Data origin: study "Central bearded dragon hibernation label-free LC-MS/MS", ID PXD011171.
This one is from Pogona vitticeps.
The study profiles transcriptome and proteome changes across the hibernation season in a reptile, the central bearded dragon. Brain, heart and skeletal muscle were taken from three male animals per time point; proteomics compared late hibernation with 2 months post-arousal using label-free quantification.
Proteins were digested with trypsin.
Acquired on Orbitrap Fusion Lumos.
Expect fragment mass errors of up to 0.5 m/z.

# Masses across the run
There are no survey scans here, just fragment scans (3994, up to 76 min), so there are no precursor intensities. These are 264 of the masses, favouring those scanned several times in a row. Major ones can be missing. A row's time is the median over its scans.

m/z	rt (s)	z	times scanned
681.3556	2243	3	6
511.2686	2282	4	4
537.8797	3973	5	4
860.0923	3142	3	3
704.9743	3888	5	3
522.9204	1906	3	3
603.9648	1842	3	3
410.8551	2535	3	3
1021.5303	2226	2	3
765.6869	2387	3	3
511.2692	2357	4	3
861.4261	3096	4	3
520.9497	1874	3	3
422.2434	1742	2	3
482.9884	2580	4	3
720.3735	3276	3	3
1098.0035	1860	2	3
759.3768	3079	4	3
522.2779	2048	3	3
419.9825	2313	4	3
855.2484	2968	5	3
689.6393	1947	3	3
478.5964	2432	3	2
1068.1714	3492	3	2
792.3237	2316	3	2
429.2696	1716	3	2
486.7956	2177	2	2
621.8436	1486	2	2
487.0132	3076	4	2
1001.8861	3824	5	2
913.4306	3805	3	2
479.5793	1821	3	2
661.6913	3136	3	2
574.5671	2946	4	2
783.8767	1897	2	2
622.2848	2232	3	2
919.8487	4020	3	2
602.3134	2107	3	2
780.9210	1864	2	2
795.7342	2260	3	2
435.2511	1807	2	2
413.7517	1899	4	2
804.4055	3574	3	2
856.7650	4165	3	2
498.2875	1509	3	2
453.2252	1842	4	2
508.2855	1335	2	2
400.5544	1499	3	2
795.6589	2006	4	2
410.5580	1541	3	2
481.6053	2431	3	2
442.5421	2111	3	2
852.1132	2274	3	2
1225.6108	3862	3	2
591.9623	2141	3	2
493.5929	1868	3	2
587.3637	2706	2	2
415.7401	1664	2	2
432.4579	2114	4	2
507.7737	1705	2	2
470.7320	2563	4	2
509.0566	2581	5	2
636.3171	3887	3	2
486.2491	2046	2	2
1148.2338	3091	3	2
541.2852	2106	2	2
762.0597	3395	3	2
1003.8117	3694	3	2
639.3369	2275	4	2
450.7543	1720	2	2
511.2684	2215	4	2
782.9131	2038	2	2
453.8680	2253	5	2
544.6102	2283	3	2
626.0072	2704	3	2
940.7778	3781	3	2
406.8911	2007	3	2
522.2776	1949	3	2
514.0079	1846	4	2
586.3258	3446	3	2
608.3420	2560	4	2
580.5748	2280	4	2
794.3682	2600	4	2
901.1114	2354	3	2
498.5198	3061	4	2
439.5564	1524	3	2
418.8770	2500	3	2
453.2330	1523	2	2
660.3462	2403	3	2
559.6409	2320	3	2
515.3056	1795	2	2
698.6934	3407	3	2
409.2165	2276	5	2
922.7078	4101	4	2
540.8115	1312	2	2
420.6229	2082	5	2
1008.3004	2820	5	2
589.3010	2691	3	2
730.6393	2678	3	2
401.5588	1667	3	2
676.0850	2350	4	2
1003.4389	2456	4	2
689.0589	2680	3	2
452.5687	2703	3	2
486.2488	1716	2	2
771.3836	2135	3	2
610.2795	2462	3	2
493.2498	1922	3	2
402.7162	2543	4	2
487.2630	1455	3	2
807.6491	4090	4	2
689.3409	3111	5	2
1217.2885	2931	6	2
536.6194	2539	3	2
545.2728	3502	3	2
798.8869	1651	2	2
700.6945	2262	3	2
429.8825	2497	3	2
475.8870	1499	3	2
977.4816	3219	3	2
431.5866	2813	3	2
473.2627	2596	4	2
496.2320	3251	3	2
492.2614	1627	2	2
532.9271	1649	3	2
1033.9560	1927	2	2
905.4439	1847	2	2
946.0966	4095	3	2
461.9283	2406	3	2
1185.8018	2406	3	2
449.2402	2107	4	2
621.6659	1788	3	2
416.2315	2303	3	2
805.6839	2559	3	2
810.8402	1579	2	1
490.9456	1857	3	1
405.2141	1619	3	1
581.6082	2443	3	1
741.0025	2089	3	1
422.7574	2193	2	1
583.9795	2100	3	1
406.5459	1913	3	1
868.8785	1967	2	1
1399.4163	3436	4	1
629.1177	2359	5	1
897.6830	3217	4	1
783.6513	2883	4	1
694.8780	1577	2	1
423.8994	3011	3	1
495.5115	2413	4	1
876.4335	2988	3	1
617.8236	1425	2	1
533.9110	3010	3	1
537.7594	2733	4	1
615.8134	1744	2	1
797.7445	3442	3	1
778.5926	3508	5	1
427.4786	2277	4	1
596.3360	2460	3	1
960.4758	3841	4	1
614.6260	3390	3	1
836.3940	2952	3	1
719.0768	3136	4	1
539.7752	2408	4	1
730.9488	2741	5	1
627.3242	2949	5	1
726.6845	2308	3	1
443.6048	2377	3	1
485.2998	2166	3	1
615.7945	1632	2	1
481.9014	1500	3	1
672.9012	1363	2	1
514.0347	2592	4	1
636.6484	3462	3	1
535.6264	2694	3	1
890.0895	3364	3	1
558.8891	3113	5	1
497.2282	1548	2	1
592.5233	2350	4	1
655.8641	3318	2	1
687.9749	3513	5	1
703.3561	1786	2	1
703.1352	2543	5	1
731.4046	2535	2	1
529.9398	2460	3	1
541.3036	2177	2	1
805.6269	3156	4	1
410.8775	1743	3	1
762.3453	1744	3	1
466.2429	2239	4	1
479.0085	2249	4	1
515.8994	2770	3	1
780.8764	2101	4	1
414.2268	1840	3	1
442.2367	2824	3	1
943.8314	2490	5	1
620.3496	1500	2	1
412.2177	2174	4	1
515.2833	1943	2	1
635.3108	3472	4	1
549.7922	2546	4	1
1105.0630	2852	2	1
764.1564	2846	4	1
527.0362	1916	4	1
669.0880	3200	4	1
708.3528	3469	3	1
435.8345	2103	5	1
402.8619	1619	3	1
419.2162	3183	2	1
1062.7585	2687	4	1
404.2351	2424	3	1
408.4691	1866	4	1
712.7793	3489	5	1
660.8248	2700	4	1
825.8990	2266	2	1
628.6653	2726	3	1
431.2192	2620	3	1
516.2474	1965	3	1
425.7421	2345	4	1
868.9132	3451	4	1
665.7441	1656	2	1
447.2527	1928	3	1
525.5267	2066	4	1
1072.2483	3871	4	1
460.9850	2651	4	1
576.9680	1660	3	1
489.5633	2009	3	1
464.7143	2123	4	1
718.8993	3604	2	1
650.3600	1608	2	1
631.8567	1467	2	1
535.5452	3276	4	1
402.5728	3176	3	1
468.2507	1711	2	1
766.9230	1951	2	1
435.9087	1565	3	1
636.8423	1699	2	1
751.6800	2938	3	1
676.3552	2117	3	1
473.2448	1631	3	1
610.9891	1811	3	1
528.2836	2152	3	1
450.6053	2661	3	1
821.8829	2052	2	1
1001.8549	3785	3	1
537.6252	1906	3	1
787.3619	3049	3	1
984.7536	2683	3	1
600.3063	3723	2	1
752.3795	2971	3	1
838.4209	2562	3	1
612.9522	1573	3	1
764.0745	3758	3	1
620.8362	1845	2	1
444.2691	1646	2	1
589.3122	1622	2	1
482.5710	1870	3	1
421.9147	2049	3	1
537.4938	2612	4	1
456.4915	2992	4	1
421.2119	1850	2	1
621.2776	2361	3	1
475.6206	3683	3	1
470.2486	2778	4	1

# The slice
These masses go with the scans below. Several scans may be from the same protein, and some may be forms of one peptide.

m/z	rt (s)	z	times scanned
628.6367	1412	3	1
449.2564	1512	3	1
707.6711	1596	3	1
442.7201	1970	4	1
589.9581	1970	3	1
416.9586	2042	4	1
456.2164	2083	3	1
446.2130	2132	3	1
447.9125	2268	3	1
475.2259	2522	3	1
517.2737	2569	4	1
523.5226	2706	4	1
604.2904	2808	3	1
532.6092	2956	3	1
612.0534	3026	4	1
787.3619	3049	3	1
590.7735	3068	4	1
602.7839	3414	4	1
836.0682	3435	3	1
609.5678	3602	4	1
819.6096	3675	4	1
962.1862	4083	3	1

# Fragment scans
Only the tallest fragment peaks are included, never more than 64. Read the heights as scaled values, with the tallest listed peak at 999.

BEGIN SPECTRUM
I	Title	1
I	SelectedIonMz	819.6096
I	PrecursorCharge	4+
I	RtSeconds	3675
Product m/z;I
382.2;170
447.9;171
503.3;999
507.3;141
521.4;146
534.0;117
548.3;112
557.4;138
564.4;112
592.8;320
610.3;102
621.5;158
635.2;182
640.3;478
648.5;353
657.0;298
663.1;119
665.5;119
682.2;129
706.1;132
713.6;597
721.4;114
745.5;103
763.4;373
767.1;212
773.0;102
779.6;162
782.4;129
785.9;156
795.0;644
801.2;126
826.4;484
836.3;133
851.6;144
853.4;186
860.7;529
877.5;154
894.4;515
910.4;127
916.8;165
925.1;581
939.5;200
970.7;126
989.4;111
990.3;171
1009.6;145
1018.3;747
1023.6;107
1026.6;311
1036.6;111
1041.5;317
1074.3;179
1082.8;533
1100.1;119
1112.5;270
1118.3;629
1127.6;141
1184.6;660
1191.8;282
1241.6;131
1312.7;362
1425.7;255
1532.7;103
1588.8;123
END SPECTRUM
Fragment ions:
503.3	y4
640.3	y5
826.4	y6
939.5	y7
1026.6	y8
1127.6	y9
564.4	y9++
1184.6	y10
592.8	y10++
1312.7	y11
657.0	y11++
1425.7	y12
713.6	y12++
1588.8	y13
795.0	y13++
860.7	y14++
925.1	y15++
989.4	y16++
1018.3	y17++
1082.8	y18++
1118.3	y19++
1191.8	y20++
910.4	y23+++
548.3	b4
635.2	b5
763.4	b6
382.2	b6++
894.4	b7
447.9	b7++
1041.5	b8
521.4	b8++
1112.5	b9
1241.6	b10
621.5	b10++
785.9	y13-H2O++
851.6	y14-H2O++
877.5	b7-NH3
Suggested sequence: C(cam)VKC(cam)SQMFAEGEEMYLQGTSIWHPAC(cam)R
Confidence in the match: 0.99

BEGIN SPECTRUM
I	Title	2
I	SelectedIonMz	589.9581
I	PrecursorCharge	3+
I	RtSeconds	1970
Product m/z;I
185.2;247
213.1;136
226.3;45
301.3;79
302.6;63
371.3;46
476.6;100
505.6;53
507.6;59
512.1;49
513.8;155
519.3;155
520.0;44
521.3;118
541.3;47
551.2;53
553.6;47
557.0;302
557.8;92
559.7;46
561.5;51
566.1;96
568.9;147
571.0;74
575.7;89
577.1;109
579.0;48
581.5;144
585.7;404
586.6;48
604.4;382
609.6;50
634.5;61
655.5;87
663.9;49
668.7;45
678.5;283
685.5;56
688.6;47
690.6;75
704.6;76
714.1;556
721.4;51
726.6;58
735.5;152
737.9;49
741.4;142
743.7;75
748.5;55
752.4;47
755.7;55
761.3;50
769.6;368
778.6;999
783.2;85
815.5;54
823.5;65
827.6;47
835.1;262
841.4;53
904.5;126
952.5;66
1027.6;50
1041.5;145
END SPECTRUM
Fragment ions:
604.4	y5
741.4	y6
371.3	y6++
904.5	y7
1041.5	y8
521.3	y8++
585.7	y9++
678.5	y11++
714.1	y12++
476.6	y12+++
778.6	y13++
519.3	y13+++
835.1	y14++
557.0	y14+++
213.1	b2
1027.6	b9
769.6	y13-H2O++
185.2	a2
Suggested sequence: VLEAGEKHYHPTC(cam)AR
Confidence in the match: 0.99

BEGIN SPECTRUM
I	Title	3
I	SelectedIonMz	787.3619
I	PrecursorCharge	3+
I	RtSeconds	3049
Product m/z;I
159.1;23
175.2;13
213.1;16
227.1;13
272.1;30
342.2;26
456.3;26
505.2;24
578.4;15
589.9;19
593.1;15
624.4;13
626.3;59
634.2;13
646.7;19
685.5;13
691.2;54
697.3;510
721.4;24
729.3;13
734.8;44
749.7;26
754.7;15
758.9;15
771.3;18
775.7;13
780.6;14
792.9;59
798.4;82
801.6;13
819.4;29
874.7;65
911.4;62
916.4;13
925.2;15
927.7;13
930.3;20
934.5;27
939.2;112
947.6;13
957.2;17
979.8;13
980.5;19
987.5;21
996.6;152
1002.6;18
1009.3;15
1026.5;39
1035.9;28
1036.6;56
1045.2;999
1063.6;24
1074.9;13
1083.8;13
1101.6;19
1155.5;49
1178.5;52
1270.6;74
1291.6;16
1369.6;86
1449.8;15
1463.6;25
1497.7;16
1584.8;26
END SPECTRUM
Fragment ions:
626.3	y4
798.4	y6
911.4	y7
1026.5	y8
1155.5	y9
1270.6	y10
1369.6	y11
1497.7	y12
1584.8	y13
792.9	y13++
874.7	y14++
939.2	y15++
996.6	y16++
1045.2	y17++
697.3	y17+++
734.8	y18+++
159.1	b2
272.1	b3
987.5	y16-H2O++
Suggested sequence: SAIPDEYSKVDEDLGDYC(cam)KR
Confidence in the match: 0.99

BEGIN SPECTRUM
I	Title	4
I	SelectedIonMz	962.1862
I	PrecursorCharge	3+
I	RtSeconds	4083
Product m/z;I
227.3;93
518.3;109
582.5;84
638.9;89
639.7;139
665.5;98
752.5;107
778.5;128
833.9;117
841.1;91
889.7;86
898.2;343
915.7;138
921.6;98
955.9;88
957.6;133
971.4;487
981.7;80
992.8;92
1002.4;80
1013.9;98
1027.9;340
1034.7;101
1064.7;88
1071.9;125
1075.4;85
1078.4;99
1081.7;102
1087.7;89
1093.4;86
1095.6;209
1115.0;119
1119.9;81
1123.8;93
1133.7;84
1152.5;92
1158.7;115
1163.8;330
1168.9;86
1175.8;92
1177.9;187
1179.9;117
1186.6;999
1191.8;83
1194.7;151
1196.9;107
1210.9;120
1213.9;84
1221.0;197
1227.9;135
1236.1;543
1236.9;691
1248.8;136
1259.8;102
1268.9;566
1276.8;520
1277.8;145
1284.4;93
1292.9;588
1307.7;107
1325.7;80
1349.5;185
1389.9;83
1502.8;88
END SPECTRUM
Fragment ions:
921.6	b9
1034.7	b10
1163.8	b11
582.5	b11++
1276.8	b12
638.9	b12++
1502.8	b14
833.9	b15++
971.4	b17++
1027.9	b18++
1236.1	b22++
1277.8	b12 isotope
Suggested sequence: IRKGPAPSNLEIPEYQFISDDVILLG
Confidence in the match: 0.90

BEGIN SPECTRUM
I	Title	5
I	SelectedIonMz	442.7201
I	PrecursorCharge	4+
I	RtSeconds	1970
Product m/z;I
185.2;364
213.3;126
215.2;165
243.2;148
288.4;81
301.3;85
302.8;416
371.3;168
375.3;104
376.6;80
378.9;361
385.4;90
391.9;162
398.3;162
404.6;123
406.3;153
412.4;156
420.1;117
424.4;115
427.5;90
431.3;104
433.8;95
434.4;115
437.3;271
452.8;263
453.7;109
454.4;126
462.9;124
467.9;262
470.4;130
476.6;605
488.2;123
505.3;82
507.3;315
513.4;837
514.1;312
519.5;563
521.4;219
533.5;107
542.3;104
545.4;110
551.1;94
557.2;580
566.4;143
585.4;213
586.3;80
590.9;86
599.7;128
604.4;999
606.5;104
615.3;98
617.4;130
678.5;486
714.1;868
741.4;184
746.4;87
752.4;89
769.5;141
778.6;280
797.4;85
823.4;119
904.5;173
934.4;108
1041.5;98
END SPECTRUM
The same neutral mass as scan 2, at another charge and at about the same time. Recurring here: that scan's y8++, y9++, y11++, y12++, y12+++, y13++, y13+++ and y14+++.
Fragment ions:
406.3	y3
507.3	y4
604.4	y5
741.4	y6
371.3	y6++
904.5	y7
1041.5	y8
521.4	y8++
585.4	y9++
678.5	y11++
714.1	y12++
476.6	y12+++
778.6	y13++
519.5	y13+++
557.2	y14+++
213.3	b2
470.4	b5
514.1	b9++
797.4	b14++
185.2	a2
452.8	y7++ or y11+++
Suggested sequence: VLEAGEKHYHPTC(cam)AR
Confidence in the match: 0.99

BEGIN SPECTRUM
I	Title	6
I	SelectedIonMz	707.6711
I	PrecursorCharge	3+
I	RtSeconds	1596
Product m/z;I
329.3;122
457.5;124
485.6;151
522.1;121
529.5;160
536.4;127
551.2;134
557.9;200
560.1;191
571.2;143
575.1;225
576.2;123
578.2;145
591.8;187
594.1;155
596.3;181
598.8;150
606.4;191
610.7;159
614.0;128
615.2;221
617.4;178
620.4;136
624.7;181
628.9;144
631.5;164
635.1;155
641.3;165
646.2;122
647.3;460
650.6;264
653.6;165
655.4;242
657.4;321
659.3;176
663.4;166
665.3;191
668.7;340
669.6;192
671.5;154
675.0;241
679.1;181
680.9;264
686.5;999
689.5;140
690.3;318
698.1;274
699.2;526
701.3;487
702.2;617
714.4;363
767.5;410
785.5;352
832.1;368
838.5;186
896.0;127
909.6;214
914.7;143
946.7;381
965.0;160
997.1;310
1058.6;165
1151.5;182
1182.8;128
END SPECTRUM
Fragment ions:
657.4	y7
329.3	y7++
714.4	y8
785.5	y9
457.5	y10++
832.1	y18++
896.0	y19++
946.7	y20++
631.5	y20+++
997.1	y21++
1151.5	b11
668.7	b13++
Suggested sequence: KTTQSGQM(ox)SGEGKAGPPGGSSR
Confidence in the match: 0.99

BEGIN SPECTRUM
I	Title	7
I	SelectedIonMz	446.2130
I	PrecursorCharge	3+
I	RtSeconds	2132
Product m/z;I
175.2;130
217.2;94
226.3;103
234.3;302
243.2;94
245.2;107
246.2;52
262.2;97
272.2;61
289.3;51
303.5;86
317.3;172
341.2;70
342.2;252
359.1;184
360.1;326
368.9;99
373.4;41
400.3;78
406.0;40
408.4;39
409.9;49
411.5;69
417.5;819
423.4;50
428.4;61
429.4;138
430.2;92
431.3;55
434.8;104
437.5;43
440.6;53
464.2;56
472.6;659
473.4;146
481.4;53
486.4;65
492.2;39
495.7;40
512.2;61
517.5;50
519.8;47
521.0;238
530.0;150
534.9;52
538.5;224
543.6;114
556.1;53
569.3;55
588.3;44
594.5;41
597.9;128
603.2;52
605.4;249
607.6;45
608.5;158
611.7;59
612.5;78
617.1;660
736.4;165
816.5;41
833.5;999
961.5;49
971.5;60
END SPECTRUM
Fragment ions:
175.2	y1
317.3	y3
605.4	y5
303.5	y5++
736.4	y6
368.9	y6++
833.5	y7
417.5	y7++
961.5	y8
481.4	y8++
538.5	y9++
262.2	b2
816.5	y7-NH3
245.2	b2-NH3
234.3	a2
Suggested sequence: NFNQPMC(cam)KAAR
Confidence in the match: 0.99

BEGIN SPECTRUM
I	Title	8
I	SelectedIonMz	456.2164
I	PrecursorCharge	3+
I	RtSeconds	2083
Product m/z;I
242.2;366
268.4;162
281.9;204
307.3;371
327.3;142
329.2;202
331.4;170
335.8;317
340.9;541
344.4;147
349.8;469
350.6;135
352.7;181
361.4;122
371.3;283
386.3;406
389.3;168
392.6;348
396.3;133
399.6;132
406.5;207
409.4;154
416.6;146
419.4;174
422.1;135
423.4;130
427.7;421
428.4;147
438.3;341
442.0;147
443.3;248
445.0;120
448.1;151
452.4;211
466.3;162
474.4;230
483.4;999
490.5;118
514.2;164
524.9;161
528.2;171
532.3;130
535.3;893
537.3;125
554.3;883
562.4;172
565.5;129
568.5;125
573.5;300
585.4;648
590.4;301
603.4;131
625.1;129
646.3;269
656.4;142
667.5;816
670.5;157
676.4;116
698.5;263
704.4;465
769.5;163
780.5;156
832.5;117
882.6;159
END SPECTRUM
Fragment ions:
307.3	y2
438.3	y3
535.3	y4
268.4	y4++
389.3	y6++
329.2	b3
443.3	b4
590.4	b5
704.4	b6
352.7	b6++
832.5	b7
Suggested sequence: TARNFNQPMC(cam)K
Confidence in the match: 0.99

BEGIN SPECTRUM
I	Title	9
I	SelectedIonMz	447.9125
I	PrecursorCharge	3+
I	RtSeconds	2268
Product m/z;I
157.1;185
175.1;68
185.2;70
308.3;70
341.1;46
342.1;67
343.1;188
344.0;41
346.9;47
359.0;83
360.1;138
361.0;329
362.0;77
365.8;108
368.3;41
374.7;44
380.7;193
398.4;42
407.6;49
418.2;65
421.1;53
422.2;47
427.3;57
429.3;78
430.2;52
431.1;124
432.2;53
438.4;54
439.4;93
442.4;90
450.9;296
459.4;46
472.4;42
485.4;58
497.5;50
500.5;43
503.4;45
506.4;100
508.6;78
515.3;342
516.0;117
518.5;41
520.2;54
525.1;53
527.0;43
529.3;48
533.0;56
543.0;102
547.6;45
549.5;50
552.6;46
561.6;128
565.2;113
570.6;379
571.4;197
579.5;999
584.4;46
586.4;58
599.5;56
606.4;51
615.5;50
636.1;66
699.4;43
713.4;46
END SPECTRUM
Fragment ions:
175.1	y1
360.1	y3
459.4	y4
615.5	y5
365.8	y6++
450.9	y8++
515.3	y9++
579.5	y10++
185.2	b2
506.4	y9-H2O++
157.1	a2 or y1-H2O
Suggested sequence: AIQEGIDRVNAR
Confidence in the match: 0.99

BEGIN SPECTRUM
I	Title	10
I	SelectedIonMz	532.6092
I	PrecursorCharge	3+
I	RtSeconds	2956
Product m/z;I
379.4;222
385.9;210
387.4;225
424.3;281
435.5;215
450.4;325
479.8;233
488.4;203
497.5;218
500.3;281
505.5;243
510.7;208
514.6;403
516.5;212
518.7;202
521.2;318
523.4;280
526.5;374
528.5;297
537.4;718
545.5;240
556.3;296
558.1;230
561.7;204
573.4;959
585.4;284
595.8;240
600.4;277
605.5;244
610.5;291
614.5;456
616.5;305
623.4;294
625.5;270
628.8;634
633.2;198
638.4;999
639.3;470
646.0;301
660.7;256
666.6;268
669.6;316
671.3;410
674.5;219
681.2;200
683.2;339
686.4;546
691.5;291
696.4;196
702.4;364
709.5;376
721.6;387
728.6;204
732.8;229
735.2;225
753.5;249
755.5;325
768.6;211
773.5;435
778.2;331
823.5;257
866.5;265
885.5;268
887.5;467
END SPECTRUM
Fragment ions:
450.4	y4
537.4	y5
638.4	y6
709.5	y7
823.5	y8
573.4	b5
686.4	b6
773.5	b7
387.4	b7++
887.5	b8
479.8	b9++
683.2	b13++
556.3	b5-NH3
639.3	y6 isotope
Suggested sequence: RTLSDISNATSAFGR
Confidence in the match: 0.99

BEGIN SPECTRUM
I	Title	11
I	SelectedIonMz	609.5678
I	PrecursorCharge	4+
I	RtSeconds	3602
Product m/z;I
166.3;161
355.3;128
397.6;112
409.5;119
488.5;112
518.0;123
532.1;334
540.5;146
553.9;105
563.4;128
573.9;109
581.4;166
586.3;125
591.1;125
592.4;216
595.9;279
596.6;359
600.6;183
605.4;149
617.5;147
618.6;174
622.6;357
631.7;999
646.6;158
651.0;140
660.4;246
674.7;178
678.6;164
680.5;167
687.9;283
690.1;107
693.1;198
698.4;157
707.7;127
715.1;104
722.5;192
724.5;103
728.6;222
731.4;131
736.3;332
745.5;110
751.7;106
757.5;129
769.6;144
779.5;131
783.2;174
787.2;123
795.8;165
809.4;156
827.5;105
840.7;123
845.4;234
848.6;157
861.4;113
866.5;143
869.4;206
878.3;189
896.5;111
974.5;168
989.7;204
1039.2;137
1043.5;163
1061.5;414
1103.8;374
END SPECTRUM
Fragment ions: nothing assigned
Suggested sequence: unknown

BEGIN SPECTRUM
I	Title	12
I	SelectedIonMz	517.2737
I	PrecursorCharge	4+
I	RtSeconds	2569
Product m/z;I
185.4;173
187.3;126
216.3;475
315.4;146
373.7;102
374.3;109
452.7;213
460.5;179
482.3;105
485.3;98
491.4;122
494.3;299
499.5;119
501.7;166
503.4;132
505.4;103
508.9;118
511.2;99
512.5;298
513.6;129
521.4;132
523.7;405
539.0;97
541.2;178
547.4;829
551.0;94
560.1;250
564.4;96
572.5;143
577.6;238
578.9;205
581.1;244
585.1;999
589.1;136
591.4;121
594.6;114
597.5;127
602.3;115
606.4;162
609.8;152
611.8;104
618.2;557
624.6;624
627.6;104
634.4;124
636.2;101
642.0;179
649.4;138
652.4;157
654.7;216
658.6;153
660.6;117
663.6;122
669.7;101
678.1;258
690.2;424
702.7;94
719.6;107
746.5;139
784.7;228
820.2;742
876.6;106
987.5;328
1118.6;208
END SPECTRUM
Fragment ions: nothing assigned
Suggested sequence: not identified

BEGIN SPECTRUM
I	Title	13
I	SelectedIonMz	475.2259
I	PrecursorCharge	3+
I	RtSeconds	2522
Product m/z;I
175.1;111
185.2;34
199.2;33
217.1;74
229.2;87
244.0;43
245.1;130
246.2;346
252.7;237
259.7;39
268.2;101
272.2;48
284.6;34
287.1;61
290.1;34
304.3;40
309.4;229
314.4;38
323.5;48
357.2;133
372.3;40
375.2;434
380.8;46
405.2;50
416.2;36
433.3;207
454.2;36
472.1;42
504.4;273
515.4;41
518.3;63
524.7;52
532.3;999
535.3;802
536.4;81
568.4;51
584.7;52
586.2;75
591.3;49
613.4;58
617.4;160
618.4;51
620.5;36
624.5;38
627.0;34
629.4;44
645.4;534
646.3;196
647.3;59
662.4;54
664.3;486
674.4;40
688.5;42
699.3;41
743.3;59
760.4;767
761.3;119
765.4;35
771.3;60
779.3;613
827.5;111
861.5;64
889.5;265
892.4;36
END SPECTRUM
Fragment ions:
175.1	y1
246.2	y2
375.2	y3
535.3	y4
268.2	y4++
664.3	y5
779.3	y6
892.4	y7
304.3	b2
433.3	b3
532.3	b4
645.4	b5
760.4	b6
380.8	b6++
889.5	b7
229.2	y2-NH3
357.2	y3-H2O
287.1	b2-NH3
416.2	b3-NH3
405.2	a3
504.4	a4
536.4	y4 isotope
646.3	b5 isotope
761.3	b6 isotope
Suggested sequence: FREVLDEC(cam)EAR
Confidence in the match: 0.99

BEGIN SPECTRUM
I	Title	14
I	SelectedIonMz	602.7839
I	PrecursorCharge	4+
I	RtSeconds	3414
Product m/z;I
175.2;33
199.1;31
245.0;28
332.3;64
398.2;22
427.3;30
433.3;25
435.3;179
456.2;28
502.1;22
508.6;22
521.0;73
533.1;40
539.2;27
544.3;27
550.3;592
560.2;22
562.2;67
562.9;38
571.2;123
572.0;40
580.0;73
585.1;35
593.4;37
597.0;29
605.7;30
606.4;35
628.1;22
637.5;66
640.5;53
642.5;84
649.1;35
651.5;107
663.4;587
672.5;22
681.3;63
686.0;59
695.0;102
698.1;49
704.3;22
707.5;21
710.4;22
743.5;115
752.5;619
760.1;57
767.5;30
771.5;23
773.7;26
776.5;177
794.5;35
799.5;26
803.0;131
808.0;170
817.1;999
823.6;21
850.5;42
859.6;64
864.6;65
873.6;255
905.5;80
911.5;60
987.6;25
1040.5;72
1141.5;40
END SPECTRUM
Fragment ions:
175.2	y1
435.3	y3
550.3	y4
663.4	y5
776.5	y6
905.5	y7
544.3	b5
681.3	b6
911.5	b8
456.2	b8++
1040.5	b9
1141.5	b10
571.2	b10++
651.5	b11++
695.0	b12++
752.5	b13++
817.1	b14++
873.6	b15++
987.6	b17++
642.5	b11-H2O++
743.5	b13-H2O++
808.0	b14-H2O++
Suggested sequence: VNSRSHTEETC(cam)SDELIDFLR
Confidence in the match: 0.99

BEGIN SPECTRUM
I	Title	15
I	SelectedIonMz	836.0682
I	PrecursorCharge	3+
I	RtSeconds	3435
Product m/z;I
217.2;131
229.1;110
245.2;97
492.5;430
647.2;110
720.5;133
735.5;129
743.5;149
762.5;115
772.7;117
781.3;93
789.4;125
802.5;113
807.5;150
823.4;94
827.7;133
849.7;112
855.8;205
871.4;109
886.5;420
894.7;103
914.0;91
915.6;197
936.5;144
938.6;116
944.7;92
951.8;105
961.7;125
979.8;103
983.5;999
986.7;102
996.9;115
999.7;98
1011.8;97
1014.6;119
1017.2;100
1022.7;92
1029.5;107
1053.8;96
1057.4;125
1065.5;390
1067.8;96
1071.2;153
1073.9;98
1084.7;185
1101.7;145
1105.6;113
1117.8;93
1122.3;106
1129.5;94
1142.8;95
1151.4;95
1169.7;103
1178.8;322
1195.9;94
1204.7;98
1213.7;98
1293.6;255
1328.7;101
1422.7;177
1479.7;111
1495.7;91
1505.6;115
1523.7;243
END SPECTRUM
Fragment ions:
789.4	y7
886.5	y8
983.5	y9
492.5	y9++
1084.7	y10
1213.7	y11
1328.7	y12
720.5	b5
936.5	b7
1065.5	b8
1178.8	b9
1293.6	b10
1422.7	b11
1523.7	b12
762.5	b12++
1071.2	b18++
807.5	a6
Suggested sequence: TYRWLDTELDETPPARPVTDM
Confidence in the match: 0.99

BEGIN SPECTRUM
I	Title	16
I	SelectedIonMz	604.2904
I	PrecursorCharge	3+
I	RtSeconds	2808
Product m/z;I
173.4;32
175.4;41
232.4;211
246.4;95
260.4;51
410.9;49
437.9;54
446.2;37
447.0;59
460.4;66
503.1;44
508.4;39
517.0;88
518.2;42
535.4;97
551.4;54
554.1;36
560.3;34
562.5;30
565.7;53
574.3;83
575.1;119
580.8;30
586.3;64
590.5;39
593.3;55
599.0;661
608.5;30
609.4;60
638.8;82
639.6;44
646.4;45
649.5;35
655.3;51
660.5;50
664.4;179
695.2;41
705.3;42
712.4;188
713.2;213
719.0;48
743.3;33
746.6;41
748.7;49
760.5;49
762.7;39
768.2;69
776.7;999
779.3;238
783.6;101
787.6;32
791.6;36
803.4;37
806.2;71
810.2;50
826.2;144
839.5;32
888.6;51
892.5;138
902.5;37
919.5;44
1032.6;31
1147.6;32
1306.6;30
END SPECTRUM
Against scan 13, this peptide measures about 387.19 Da heavier. Recurring here: that scan's y1, y2, y5, y6 and y7. Shifted by that mass, divided by the ion's charge: scan 13's b4 to 919.5 (b7 here), b5 to 1032.6 (b8 here), b6 to 1147.6 (b9 here), b6++ to 574.3 (b9++ here).
Fragment ions:
175.4	y1
246.4	y2
664.4	y5
779.3	y6
892.5	y7
447.0	y7++
712.4	y11++
776.7	y12++
826.2	y13++
260.4	b2
410.9	b6++
919.5	b7
460.4	b7++
1032.6	b8
517.0	b8++
1147.6	b9
574.3	b9++
719.0	b11++
783.6	b12++
646.4	y5-H2O
232.4	a2
535.4	y4 or b4
638.8	y10++ or b10++
Suggested sequence: C(cam)VKFREVLDEC(cam)EAR
Confidence in the match: 0.99

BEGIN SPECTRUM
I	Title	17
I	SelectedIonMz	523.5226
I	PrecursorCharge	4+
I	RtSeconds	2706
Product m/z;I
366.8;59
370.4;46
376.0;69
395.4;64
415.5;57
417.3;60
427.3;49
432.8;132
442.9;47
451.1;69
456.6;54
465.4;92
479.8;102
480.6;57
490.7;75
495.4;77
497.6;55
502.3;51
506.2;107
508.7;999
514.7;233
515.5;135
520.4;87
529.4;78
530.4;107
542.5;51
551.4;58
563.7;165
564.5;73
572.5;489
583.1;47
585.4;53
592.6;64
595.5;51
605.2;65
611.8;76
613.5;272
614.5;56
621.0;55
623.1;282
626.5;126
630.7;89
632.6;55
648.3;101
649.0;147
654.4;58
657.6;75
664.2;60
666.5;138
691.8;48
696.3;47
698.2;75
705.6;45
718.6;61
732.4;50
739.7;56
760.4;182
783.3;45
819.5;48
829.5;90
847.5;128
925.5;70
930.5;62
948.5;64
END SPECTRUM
Fragment ions:
479.8	y9++
508.7	y10++
572.5	y11++
623.1	y12++
666.5	y13++
626.5	y17+++
613.5	b5
760.4	b6
847.5	b7
948.5	b8
520.4	b14+++
829.5	b7-H2O
614.5	b5 isotope
Suggested sequence: TIRLEFSTQGGPNRSSNAR
Confidence in the match: 0.99

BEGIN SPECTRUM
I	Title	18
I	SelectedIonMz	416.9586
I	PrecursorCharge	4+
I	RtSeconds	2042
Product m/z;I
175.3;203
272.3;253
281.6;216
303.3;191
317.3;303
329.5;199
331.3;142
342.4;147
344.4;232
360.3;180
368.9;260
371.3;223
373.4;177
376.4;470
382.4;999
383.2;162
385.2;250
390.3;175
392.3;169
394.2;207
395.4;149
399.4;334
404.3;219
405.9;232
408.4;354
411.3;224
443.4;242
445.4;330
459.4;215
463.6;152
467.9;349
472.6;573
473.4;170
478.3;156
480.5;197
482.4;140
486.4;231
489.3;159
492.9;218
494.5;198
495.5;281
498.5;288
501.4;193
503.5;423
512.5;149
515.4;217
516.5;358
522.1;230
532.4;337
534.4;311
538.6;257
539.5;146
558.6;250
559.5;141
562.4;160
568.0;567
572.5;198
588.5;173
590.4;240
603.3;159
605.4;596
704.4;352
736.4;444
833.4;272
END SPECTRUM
Against scan 8, this peptide measures about 298.18 Da heavier. Recurring here: scan 8's b4, b5 and b6. Shifted by that mass: scan 8's y2 to 605.4 (y5 here), y3 to 736.4 (y6 here), y4 to 833.4 (y7 here).
Fragment ions:
175.3	y1
317.3	y3
445.4	y4
605.4	y5
736.4	y6
368.9	y6++
833.4	y7
443.4	b4
590.4	b5
704.4	b6
562.4	a5
Suggested sequence: TARNFNQPMC(cam)KAAR
Confidence in the match: 0.99

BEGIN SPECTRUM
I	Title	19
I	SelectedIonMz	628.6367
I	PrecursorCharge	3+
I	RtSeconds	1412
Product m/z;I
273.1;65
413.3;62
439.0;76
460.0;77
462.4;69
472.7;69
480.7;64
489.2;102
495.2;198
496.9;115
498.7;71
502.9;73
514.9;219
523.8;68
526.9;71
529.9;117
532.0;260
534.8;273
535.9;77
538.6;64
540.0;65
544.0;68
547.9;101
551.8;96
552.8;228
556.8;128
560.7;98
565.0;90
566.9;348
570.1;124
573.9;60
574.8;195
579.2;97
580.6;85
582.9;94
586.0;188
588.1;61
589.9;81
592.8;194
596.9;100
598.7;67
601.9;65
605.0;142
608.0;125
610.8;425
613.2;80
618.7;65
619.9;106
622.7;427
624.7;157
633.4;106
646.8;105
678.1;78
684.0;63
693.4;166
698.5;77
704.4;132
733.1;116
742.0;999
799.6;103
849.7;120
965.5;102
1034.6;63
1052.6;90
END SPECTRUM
Fragment ions:
633.4	y6
704.4	y7
742.0	y15++
849.7	y17++
566.9	y17+++
965.5	b10
1052.6	b11
526.9	b11++
684.0	b14++
1034.6	b11-H2O
693.4	b7 or y14++
622.7	p-H2O+++
Suggested sequence: ADSQPHGGQSSKADGSRAK
Confidence in the match: 0.99

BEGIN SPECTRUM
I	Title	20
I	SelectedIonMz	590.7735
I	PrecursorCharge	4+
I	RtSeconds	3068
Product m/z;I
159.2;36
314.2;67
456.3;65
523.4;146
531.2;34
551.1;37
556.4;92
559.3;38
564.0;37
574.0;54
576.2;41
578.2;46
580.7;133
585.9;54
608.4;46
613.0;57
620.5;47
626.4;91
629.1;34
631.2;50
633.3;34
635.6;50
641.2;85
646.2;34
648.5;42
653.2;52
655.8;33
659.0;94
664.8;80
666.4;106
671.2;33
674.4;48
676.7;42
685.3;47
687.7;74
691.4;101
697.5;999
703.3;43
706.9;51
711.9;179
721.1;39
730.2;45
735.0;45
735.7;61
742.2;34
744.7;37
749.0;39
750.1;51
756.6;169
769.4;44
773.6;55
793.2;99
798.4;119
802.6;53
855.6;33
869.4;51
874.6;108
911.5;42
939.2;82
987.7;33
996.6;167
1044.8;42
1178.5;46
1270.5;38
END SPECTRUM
The same neutral mass as scan 3, at another charge and at about the same time. Shared peaks include that scan's y4, y6, y7, y10, y13++, y14++, y15++ and y16++.
Fragment ions:
626.4	y4
798.4	y6
911.5	y7
1270.5	y10
685.3	y11++
793.2	y13++
874.6	y14++
939.2	y15++
996.6	y16++
159.2	b2
608.4	y4-H2O
659.0	b12-H2O++ or y16-H2O+++
691.4	y17-H2O+++ or y17-NH3+++
Suggested sequence: SAIPDEYSKVDEDLGDYC(cam)KR
Confidence in the match: 0.99

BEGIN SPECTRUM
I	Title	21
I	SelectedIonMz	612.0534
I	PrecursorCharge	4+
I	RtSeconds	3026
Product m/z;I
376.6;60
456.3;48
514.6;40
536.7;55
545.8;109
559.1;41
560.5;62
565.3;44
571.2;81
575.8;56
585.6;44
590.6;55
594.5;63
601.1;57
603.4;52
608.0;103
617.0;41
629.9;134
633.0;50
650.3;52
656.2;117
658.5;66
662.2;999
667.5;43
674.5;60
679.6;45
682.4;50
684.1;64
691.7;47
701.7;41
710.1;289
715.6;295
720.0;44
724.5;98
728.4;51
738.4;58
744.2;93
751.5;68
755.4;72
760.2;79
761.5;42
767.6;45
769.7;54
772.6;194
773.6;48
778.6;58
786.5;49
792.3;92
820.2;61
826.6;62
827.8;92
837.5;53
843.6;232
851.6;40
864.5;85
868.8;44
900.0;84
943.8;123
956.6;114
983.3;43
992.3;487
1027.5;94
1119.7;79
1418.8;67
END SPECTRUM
Fragment ions:
658.5	y5
772.6	y6
843.6	y7
956.6	y8
1119.7	y9
617.0	y10++
674.5	y11++
1418.8	y12
710.1	y12++
827.8	y14++
900.0	y16++
943.8	y17++
992.3	y18++
744.2	y20+++
792.3	y22+++
1027.5	b11
837.5	b17++
755.4	y6-NH3
826.6	y7-NH3
773.6	y6 isotope
Suggested sequence: AGSSC(cam)PSGSHVADIYLANINKQR
Confidence in the match: 0.99

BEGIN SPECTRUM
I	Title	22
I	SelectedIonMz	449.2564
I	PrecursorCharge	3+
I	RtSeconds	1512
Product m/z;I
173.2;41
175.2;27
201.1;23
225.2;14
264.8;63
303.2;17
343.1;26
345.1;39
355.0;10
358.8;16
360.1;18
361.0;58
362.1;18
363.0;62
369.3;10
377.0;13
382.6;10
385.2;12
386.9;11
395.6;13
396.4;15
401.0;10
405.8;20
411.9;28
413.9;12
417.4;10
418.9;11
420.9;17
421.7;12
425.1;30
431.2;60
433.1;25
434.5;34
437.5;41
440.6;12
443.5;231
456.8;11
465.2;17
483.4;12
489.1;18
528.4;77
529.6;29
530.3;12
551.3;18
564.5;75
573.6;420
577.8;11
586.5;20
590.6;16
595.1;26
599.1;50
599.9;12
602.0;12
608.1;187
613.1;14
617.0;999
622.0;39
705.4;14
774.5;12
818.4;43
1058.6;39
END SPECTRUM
Fragment ions: nothing assigned
Suggested sequence: no reliable match

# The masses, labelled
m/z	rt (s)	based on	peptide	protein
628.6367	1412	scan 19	ADSQPHGGQSSKADGSRAK	CABIN1
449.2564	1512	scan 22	not assigned	-
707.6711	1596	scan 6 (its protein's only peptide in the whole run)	KTTQSGQM(ox)SGEGKAGPPGGSSR	CPSF6 (rests on one peptide)
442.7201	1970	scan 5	VLEAGEKHYHPTC(cam)AR	ABLIM2
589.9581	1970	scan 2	VLEAGEKHYHPTC(cam)AR	ABLIM2
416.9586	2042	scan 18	TARNFNQPMC(cam)KAAR	OXCT1
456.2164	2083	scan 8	TARNFNQPMC(cam)K	OXCT1
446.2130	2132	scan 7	NFNQPMC(cam)KAAR	OXCT1
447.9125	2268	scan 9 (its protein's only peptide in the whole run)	AIQEGIDRVNAR	ACSBG1 (rests on one peptide)
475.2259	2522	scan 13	FREVLDEC(cam)EAR	UQCRH
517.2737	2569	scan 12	not assigned	-
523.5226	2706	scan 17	TIRLEFSTQGGPNRSSNAR	NCL
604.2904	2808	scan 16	C(cam)VKFREVLDEC(cam)EAR	UQCRH
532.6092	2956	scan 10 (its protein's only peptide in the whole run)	RTLSDISNATSAFGR	CBL (rests on one peptide)
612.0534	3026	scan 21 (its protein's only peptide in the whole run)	AGSSC(cam)PSGSHVADIYLANINKQR	SRGAP2 (rests on one peptide)
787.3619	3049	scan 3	SAIPDEYSKVDEDLGDYC(cam)KR	CNP
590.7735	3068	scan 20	SAIPDEYSKVDEDLGDYC(cam)KR	CNP
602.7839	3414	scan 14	VNSRSHTEETC(cam)SDELIDFLR	UQCRH
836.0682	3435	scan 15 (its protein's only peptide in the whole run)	TYRWLDTELDETPPARPVTDM	NDUFA9 (rests on one peptide)
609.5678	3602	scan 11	not assigned	-
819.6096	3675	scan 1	C(cam)VKC(cam)SQMFAEGEEMYLQGTSIWHPAC(cam)R	ABLIM2
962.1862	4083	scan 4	IRKGPAPSNLEIPEYQFISDDVILLG	UQCRFS1

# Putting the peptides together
- Scans 1, 2 and 5: 2 peptides of Actin-binding LIM protein 2 (ABLIM2, A0A6J0UTC9). These scans cover residues 223-264 of its 645 residues.
- Scans 7, 8 and 18: 3 peptides of Succinyl-CoA:3-ketoacid-coenzyme A transferase (OXCT1, A0A6J0SSC6). These scans cover residues 238-251 of its 532 residues.
- Scans 13, 14 and 16: 3 peptides of Cytochrome b-c1 complex subunit 6 (UQCRH, A0ABM5G7Q4). These scans cover residues 40-73 of its 88 residues.